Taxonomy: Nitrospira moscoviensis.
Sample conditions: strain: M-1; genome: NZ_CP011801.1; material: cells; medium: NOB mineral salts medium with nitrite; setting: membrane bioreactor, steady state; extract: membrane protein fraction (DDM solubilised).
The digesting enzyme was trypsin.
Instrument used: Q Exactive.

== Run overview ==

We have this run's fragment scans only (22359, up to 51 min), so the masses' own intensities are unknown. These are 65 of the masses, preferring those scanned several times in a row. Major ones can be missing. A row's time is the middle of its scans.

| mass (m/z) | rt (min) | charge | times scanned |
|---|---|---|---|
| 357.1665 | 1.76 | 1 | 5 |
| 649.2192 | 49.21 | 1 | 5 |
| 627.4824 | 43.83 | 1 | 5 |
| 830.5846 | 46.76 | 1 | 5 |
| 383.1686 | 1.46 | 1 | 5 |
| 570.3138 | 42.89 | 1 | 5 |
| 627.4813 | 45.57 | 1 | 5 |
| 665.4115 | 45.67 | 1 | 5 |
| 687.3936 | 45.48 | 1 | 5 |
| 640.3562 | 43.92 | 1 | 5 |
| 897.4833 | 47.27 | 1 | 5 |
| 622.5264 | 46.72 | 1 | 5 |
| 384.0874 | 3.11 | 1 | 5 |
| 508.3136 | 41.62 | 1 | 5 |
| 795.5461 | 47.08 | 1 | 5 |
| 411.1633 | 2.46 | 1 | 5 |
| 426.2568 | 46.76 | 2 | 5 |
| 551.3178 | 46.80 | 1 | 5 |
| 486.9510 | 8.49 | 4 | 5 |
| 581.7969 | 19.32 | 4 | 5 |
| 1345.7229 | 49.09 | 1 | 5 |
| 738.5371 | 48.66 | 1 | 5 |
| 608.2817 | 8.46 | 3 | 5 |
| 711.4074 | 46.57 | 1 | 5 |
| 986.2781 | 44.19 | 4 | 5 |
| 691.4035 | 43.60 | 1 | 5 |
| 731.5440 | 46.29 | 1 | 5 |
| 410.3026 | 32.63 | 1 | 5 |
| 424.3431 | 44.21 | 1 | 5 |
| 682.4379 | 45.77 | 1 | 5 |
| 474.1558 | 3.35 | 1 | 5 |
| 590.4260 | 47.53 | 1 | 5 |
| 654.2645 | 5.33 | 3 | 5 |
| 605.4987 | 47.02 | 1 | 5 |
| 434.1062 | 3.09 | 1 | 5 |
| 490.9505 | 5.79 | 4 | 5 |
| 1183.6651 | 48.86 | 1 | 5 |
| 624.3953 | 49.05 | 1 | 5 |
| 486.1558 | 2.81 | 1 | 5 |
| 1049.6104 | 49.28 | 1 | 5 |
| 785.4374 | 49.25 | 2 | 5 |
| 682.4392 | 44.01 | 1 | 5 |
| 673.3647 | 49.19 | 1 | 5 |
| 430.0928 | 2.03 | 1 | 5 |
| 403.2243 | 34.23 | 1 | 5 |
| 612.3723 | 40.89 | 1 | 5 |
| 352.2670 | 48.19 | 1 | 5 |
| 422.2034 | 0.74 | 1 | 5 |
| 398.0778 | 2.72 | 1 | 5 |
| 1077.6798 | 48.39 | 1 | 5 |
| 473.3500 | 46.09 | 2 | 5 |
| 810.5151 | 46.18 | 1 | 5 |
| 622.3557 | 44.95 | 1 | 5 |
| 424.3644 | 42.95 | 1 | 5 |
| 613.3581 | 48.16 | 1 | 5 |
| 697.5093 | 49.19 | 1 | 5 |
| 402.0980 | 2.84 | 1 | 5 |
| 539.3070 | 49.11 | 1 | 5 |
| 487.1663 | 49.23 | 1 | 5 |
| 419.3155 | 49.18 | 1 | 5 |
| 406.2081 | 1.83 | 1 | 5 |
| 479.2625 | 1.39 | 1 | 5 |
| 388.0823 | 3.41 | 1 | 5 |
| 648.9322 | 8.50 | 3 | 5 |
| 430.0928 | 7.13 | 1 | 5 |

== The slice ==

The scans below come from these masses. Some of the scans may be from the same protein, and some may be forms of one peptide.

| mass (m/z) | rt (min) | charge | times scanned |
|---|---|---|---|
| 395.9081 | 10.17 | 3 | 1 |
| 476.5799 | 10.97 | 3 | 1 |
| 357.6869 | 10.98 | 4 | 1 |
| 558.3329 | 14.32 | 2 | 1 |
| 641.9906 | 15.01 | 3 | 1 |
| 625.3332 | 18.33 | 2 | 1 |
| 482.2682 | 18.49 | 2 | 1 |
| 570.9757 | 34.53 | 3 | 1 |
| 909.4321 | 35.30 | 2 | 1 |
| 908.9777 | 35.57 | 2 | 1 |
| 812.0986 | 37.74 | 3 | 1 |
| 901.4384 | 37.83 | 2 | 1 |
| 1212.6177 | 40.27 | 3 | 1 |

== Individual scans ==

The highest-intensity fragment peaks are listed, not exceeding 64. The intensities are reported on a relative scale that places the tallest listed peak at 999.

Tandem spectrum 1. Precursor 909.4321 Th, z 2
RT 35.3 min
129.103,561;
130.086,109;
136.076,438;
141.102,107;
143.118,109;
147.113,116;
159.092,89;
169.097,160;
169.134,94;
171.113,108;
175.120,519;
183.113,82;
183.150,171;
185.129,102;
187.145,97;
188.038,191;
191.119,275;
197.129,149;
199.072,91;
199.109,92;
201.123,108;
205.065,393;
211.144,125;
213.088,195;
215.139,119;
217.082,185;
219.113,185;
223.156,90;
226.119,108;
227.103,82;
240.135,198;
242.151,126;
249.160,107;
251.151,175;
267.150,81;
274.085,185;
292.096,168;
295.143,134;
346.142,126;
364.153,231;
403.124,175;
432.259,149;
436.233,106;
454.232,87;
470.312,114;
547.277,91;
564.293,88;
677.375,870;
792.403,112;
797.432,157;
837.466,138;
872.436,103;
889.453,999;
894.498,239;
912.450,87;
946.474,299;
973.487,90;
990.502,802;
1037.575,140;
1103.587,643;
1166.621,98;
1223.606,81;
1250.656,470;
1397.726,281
Assignments:
889.453 y7
677.375 y5
990.502 y8
1103.587 y9
175.120 y1
1250.656 y10
205.065 b2
1397.726 y11
364.153 SEF internal
213.088 PD internal
274.085 b3-H2O
217.082 SE internal
292.096 b3
197.129 IT-H2O internal
295.143 FF internal
242.151 LQ internal
346.142 SEF-H2O internal
215.139 IT internal
792.403 y6
171.113 TP-CO internal
436.233 y3
872.436 y7-NH3
187.145 IT-CO internal
199.109 TP internal
199.072 SE-H2O internal
564.293 y4
454.232 PDLQ internal
267.150 FF-CO internal
Call: GM(+15.99)SEFFITPDLQFNR
Confidence in the match: very high, 99%
Lower-ranked matches: none
Protein: Lipoprotein (NITMOv2_4581, A0A0K2GJC6)

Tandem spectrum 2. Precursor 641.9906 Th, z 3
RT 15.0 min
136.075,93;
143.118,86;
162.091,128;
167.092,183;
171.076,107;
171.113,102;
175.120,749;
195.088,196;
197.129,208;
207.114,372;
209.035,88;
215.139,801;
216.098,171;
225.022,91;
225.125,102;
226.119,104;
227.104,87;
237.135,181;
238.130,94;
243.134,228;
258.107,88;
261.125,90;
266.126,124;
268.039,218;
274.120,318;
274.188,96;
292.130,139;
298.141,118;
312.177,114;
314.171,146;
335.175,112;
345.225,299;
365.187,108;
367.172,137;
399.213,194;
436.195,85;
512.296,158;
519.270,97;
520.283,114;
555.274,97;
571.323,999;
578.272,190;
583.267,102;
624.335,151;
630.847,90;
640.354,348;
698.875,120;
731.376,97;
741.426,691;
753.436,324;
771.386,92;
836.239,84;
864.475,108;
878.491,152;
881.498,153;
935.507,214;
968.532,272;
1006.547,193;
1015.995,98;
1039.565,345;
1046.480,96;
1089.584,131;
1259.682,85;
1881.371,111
Assignments:
571.323 y5
175.120 y1
741.426 y7
207.114 a2
274.120 b3-H2O
345.225 y3
935.507 y9
1006.547 y10
216.098 SGA internal
878.491 y8
292.130 b3
367.172 GATH internal
1089.584 y11-CH4SO
266.126 AGH internal
298.141 APE internal
583.267 b6-H2O
274.188 y2
1046.480 b11
771.386 b8
Call: FSGATHGLM(+15.99)AGHVAPEAVR
Confidence in the match: very high, 99%
Lower-ranked matches: none
Protein: Dihydroxy-acid dehydratase (ilvD, A0A0K2GGT9)

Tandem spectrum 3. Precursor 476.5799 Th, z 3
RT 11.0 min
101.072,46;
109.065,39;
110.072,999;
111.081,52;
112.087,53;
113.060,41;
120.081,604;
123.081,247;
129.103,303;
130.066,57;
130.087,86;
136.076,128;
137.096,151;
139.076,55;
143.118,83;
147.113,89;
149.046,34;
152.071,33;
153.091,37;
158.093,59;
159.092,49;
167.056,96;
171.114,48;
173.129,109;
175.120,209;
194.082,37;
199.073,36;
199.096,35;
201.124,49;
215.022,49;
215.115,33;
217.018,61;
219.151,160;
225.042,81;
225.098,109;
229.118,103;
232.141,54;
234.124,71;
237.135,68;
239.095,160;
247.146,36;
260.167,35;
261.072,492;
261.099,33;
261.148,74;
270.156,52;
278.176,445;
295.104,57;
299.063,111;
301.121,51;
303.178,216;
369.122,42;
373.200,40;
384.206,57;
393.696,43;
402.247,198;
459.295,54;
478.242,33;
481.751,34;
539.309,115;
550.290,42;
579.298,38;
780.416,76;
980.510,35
Assignments:
110.072 immonium H
120.081 immonium F
303.178 y3
175.120 y1
402.247 y4
219.151 a2
539.309 y5
780.416 y8-CH4SO
158.093 y1-NH3
384.206 b3
232.141 y2
112.087 immonium R-NH3
270.156 y5 2+
247.146 b2
215.115 y2-NH3
Call: FVHSLGTM(+15.99)HVAGR
Confidence in the match: very high, 99%
Lower-ranked matches: none
Protein: HD/PDEase domain-containing protein (NITMOv2_3545, A0A0K2GH56)

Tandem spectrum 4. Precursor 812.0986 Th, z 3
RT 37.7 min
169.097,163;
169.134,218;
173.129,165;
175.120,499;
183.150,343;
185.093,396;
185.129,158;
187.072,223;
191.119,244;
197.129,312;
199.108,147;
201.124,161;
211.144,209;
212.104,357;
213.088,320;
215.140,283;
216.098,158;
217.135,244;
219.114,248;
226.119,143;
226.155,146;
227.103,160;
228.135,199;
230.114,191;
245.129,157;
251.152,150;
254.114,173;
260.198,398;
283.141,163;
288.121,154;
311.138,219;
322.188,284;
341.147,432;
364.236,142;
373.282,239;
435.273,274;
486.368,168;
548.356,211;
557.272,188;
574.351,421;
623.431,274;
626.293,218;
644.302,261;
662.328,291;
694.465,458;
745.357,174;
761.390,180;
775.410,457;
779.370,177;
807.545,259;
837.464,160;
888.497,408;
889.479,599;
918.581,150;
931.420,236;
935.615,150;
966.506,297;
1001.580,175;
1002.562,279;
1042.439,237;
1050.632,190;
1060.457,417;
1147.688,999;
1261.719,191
Assignments:
1147.688 y10
694.465 y6
341.147 PDQ internal
574.351 y10 2+
1060.457 b11
260.198 y2
185.093 b2
212.104 ATG-H2O internal
662.328 PDQIAH internal
322.188 IAH internal
435.273 IAHL internal
623.431 y5
644.302 b7
807.545 y7
373.282 y3
1042.439 b11-H2O
931.420 b10
311.138 b4-H2O
626.293 b7-H2O
230.114 ATG internal
1261.719 y11
1050.632 y9
557.272 PSGPFA internal
745.357 b8
254.114 b3-H2O
486.368 y4
288.121 TGE internal
918.581 y8-NH3
935.615 y8
364.236 HLI internal
Call: SPSGPFATGEELNPDQIAHLILK
Confidence in the match: very high, 99%
Lower-ranked matches: none
Protein: HD/PDEase domain-containing protein (NITMOv2_3545, A0A0K2GH56)

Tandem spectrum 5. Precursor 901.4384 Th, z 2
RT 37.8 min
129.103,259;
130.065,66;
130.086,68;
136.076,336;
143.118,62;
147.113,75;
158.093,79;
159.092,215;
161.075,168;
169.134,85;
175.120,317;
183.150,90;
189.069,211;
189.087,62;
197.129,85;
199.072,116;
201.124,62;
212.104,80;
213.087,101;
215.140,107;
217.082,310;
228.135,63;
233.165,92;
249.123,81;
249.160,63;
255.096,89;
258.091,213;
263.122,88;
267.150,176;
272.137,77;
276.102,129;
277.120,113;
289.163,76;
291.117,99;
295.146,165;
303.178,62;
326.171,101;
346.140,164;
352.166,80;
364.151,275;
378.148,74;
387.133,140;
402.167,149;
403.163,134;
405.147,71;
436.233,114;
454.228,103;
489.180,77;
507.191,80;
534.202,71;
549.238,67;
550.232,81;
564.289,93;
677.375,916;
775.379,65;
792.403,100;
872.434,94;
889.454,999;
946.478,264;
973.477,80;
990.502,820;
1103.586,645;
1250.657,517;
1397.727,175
Relative to scan 1, the neutral mass is about 15.99 Da lighter. Recurring here: that scan's y4, y5, y6, y7, y8, y9, y10 and y11. Moved by the same mass: scan 1's b3 to 276.102.
Assignments:
889.454 y7
677.375 y5
990.502 y8
1103.586 y9
1250.657 y10
175.120 y1
217.082 SE internal
364.151 SEF internal
258.091 b3-H2O
189.069 b2
267.150 FF-CO internal
1397.727 y11
161.075 a2
295.146 FF internal
346.140 SEF-H2O internal
387.133 b4-H2O
276.102 b3
199.072 SE-H2O internal
436.233 y3
277.120 EF internal
215.140 IT internal
454.228 PDLQ internal
326.171 PDL internal
213.087 PD internal
792.403 y6
872.434 y7-NH3
564.289 y4
197.129 IT-H2O internal
249.123 EF-CO internal
973.477 y8-NH3
158.093 y1-NH3
272.137 y2-NH3
289.163 y2
405.147 b4
534.202 b5-H2O
775.379 y6-NH3
189.087 SE-CO internal
Call: GMSEFFITPDLQFNR
Confidence in the match: very high, 99%
Lower-ranked matches: none
Protein: Lipoprotein (NITMOv2_4581, A0A0K2GJC6)

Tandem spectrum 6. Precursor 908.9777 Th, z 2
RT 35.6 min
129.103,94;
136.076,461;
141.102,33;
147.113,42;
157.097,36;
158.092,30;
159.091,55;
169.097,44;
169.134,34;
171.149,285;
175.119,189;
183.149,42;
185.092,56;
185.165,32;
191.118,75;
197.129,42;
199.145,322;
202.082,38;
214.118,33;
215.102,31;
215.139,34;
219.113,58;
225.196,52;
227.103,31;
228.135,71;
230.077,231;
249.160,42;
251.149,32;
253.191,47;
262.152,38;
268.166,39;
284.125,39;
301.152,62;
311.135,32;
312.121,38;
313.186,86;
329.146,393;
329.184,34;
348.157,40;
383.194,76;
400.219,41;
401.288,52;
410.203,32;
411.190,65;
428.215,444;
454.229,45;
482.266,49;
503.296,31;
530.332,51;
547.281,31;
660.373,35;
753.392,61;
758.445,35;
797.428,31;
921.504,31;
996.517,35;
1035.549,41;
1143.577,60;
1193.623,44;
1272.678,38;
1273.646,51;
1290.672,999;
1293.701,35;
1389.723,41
Assignments:
1290.672 y11
136.076 immonium Y
428.215 b4
329.146 VND internal
199.145 b2
171.149 a2
230.077 ND internal
175.119 y1
313.186 b3
411.190 b4-NH3
185.092 PS internal
401.288 y3
1273.646 y11-NH3
530.332 y4
1193.623 y10
197.129 VP internal
1035.549 y8
400.219 a4
202.082 ND-CO internal
157.097 PS-CO internal
758.445 y6
169.134 VP-CO internal
214.118 VN internal
410.203 b4-H2O
215.102 DV internal
921.504 y7
158.092 y1-NH3
Call: VVNDVPSANYVEELLR
Confidence in the match: very high, 99%
Lower-ranked matches: none
Protein: HD/PDEase domain-containing protein (NITMOv2_3545, A0A0K2GH56)

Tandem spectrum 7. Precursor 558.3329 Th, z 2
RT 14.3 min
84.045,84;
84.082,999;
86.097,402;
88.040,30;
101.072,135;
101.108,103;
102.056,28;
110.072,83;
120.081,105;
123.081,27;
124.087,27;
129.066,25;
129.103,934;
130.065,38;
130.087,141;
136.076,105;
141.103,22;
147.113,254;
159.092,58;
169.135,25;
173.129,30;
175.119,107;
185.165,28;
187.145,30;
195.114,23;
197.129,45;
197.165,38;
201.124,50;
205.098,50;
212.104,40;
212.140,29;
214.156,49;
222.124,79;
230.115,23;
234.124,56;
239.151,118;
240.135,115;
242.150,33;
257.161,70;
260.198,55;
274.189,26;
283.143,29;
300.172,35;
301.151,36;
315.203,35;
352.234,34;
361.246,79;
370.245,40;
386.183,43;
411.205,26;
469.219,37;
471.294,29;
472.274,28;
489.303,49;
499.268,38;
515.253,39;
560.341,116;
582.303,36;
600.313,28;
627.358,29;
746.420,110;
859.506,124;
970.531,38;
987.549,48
Assignments:
84.082 immonium K-NH3
129.103 y1-H2O
86.097 immonium L/I
147.113 y1
130.087 y1-NH3
101.072 immonium Q
859.506 y7
239.151 b2-H2O
560.341 y5
240.135 b2-NH3
746.420 y6
101.108 a1
84.045 immonium Q-NH3
361.246 y3
257.161 b2
159.092 immonium W
260.198 y2
489.303 y4
386.183 WAQ internal
370.245 b3
970.531 y8-NH3
499.268 QIWA internal
301.151 AQT internal
352.234 b3-H2O
627.358 b5
471.294 y4-H2O
283.143 AQT-H2O internal
472.274 y4-NH3
Call: KQIWAQTIK
Confidence in the match: very high, 99%
Lower-ranked matches: none
Protein: Lipoprotein (NITMOv2_4581, A0A0K2GJC6)

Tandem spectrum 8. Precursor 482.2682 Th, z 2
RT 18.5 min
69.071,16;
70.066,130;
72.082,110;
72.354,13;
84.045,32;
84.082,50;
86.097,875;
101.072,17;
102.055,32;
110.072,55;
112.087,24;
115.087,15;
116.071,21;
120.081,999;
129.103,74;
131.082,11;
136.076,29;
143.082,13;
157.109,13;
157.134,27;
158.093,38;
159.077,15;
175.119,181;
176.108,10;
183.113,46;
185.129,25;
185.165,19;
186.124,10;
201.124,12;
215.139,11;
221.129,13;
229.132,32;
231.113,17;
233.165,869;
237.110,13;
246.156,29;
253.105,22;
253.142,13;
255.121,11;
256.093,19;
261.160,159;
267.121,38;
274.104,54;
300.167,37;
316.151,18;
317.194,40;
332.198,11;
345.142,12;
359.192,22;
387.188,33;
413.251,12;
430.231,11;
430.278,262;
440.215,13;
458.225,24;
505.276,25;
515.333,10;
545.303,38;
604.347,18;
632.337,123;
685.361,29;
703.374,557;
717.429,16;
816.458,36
Assignments:
120.081 immonium F
86.097 immonium L/I
233.165 a2
703.374 y7
430.278 y4
175.119 y1
261.160 b2
632.337 y6
274.104 ASD internal
317.194 y3
545.303 y5
158.093 y1-NH3
300.167 y3-NH3
816.458 y8
387.188 IASD internal
229.132 y2-NH3
246.156 y2
685.361 y7-H2O
157.134 IA-CO internal
185.129 IA internal
112.087 immonium R-NH3
256.093 ASD-H2O internal
316.151 SDL internal
159.077 AS internal
115.087 AA-CO internal
157.109 y1-H2O
143.082 AA internal
413.251 y4-NH3
131.082 AS-CO internal
332.198 b3
Call: FIASDLAAR
Confidence in the match: very high, 99%
Lower-ranked matches: none
Protein: Lipoprotein (NITMOv2_4581, A0A0K2GJC6)

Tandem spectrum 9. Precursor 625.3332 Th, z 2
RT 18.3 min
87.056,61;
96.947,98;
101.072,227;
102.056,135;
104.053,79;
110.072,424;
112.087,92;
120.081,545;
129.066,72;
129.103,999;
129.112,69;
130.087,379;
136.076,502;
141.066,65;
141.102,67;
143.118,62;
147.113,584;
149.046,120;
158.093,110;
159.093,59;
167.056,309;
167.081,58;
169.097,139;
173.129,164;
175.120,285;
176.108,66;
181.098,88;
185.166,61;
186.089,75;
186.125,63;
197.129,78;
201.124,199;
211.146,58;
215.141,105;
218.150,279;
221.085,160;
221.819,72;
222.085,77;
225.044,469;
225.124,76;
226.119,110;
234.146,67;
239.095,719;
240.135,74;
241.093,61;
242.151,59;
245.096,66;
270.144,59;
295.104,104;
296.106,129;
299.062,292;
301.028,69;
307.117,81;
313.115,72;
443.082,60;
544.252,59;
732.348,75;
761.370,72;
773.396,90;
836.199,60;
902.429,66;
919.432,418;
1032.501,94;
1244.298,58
Assignments:
129.103 y1-H2O
147.113 y1
120.081 immonium F
919.432 b8
130.087 y1-NH3
218.150 y2
201.124 y2-NH3
1032.501 b9
112.087 immonium R-NH3
129.112 immonium R
87.056 a1
Call: NGDRITFDIAK
Confidence in the match: high, 90%
Lower-ranked matches: none
Protein: Dihydroxy-acid dehydratase (ilvD, A0A0K2GGT9)

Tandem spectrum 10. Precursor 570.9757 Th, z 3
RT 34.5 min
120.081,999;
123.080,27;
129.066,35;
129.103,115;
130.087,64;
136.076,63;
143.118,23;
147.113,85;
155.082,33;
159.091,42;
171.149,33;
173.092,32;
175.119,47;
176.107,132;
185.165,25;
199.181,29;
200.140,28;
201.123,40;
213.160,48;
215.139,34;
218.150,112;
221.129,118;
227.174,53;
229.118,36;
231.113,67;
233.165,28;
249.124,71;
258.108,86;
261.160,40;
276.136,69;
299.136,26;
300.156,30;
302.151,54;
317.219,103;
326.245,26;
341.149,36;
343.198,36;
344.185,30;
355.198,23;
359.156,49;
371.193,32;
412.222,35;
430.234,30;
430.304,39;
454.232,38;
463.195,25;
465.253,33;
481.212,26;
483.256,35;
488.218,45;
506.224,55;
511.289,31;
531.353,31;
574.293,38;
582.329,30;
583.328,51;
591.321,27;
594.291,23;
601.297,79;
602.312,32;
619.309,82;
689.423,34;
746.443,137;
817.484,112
Assignments:
120.081 immonium F
746.443 y8
221.129 a2
129.103 y1-H2O
817.484 y9
218.150 y2
317.219 y3
258.108 AAD internal
147.113 y1
619.309 b6
601.297 b6-H2O
249.124 b2
276.136 FQ internal
231.113 b2-H2O
130.087 y1-NH3
506.224 b5
302.151 b3-H2O
359.156 TAAD internal
213.160 LV internal
488.218 b5-H2O
201.123 y2-NH3
261.160 LF internal
430.304 y4
229.118 DL internal
129.066 AG internal
215.139 TL internal
689.423 y7
155.082 TA-H2O internal
371.193 AADL internal
173.092 TA internal
531.353 y5
300.156 ADL internal
233.165 LF-CO internal
200.140 y2-H2O
185.165 LV-CO internal
Call: FTAADLFQAGGTTLVAK
Confidence in the match: very high, 99%
Lower-ranked matches: none
Protein: Dihydroxy-acid dehydratase (ilvD, A0A0K2GGT9)

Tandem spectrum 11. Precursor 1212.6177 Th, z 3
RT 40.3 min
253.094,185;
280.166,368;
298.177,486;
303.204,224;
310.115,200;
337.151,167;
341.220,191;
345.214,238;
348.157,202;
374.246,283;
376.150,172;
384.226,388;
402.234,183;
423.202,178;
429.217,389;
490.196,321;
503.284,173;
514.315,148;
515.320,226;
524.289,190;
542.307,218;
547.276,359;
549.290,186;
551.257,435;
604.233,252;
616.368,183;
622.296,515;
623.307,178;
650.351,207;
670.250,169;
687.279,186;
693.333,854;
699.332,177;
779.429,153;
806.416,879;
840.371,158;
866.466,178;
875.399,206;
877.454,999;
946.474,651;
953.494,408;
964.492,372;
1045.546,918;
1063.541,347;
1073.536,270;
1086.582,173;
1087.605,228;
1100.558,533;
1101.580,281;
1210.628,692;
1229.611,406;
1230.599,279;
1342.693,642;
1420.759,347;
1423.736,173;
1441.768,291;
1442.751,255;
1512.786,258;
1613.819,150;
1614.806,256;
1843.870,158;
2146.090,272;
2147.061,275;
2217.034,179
Assignments:
1342.693 b13-NH3
1229.611 b12-NH3
1420.759 y13
374.246 y4
1230.599 y23-NH3 2+
2146.090 y20
1073.536 y20 2+
1614.806 y15
1087.605 y10-H2O
303.204 y3
650.351 y6
341.220 b3
503.284 y5
Call: LNLPSLMLYGGSIMPGTFQ(+0.98)GHDVTIQDVFEAVGK
Confidence in the match: very low, 30%
Lower-ranked matches: LNLPSLMLYGGSIMPGTFQGHDVTIQDVFEAVGK with an M+1 precursor [very low, 25%]
Protein: Dihydroxy-acid dehydratase (ilvD, A0A0K2GGT9), if the peptide is right

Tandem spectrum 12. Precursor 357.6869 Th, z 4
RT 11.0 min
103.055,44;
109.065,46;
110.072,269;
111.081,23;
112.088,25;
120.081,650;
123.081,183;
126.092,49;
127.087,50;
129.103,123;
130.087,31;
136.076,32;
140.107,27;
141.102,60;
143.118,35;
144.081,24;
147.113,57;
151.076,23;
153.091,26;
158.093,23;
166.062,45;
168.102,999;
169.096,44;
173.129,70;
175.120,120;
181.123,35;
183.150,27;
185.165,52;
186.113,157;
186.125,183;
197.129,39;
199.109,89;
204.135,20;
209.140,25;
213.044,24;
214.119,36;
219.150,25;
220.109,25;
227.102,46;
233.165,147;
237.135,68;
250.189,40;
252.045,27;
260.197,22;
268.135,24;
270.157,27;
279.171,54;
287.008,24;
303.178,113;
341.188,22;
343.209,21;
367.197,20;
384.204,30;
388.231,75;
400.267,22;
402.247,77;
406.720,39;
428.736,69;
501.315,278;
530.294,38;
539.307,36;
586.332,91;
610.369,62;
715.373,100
The same neutral mass as scan 3, in a different charge state and at about the same time. Recurring here: that scan's b3, y1, y3, y4, y5 and y5 2+.
Assignments:
120.081 immonium F
110.072 immonium H
175.120 y1
303.178 y3
402.247 y4
539.307 y5
384.204 b3
270.157 y5 2+
219.150 a2
112.088 immonium R-NH3
158.093 y1-NH3
Call: FVHSLGTM(+15.99)HVAGR
Confidence in the match: high, 90%
Lower-ranked matches: none
Protein: HD/PDEase domain-containing protein (NITMOv2_3545, A0A0K2GH56)

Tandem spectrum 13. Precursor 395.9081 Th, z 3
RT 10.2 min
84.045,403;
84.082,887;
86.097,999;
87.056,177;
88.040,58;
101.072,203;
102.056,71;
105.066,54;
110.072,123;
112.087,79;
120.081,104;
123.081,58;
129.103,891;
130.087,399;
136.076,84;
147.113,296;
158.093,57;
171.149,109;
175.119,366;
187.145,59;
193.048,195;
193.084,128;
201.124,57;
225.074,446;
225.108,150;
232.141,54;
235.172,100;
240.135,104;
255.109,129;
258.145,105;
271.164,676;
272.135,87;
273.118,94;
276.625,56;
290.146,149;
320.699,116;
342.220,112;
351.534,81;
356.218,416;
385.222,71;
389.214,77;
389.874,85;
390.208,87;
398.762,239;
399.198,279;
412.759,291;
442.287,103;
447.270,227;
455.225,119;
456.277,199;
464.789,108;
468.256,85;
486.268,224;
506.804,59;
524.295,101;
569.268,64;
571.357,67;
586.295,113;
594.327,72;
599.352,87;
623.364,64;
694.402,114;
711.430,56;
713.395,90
Assignments:
86.097 immonium L/I
129.103 y1-H2O
84.082 immonium K-NH3
271.164 b4 2+
356.218 b6 2+
84.045 immonium Q-NH3
130.087 y1-NH3
147.113 y1
412.759 b7 2+
447.270 b8-H2O 2+
101.072 immonium Q
456.277 b8 2+
320.699 b5 2+
694.402 b6-NH3
258.145 y2-NH3
524.295 b4-NH3
112.087 immonium R-NH3
385.222 RLD internal
623.364 b5-NH3
88.040 immonium D
711.430 b6
Call: RRLDVALSQK
Confidence in the match: very high, 99%
Lower-ranked matches: none
Protein: Dihydroxy-acid dehydratase (ilvD, A0A0K2GGT9)

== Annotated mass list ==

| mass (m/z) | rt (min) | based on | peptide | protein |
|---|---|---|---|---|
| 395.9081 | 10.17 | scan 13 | RRLDVALSQK | ilvD |
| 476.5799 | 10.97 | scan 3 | FVHSLGTM(+15.99)HVAGR | HD/PDEase domain-containing protein (A0A0K2GH56) |
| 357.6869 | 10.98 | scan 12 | FVHSLGTM(+15.99)HVAGR | HD/PDEase domain-containing protein (A0A0K2GH56) |
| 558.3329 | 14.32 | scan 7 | KQIWAQTIK | Lipoprotein (A0A0K2GJC6) |
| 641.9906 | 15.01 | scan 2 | FSGATHGLM(+15.99)AGHVAPEAVR | ilvD |
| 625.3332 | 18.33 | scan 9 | NGDRITFDIAK | ilvD |
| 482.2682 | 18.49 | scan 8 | FIASDLAAR | Lipoprotein (A0A0K2GJC6) |
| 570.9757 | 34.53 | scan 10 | FTAADLFQAGGTTLVAK | ilvD |
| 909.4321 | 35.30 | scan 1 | GM(+15.99)SEFFITPDLQFNR | Lipoprotein (A0A0K2GJC6) |
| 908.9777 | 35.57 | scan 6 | VVNDVPSANYVEELLR | HD/PDEase domain-containing protein (A0A0K2GH56) |
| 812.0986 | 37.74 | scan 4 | SPSGPFATGEELNPDQIAHLILK | HD/PDEase domain-containing protein (A0A0K2GH56) |
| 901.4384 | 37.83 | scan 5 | GMSEFFITPDLQFNR | Lipoprotein (A0A0K2GJC6) |
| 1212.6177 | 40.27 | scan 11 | LNLPSLMLYGGSIMPGTFQ(+0.98)GHDVTIQDVFEAVGK (only a guess) | ilvD, if the peptide is right |

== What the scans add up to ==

- Scans 1, 5, 7 and 8: 3 peptides of Lipoprotein (NITMOv2_4581, A0A0K2GJC6). These scans cover residues 141-164 and 177-185 of its 209 residues.
- Scans 2, 9, 10 and 13: 4 peptides of Dihydroxy-acid dehydratase (ilvD, A0A0K2GGT9). These scans cover residues 315-331, 472-490 and 499-519 of its 557 residues. Scan 11 may belong here too.
- Scans 3, 4, 6 and 12: 3 peptides of HD/PDEase domain-containing protein (NITMOv2_3545, A0A0K2GH56). These scans cover residues 74-86, 98-113 and 164-186 of its 472 residues.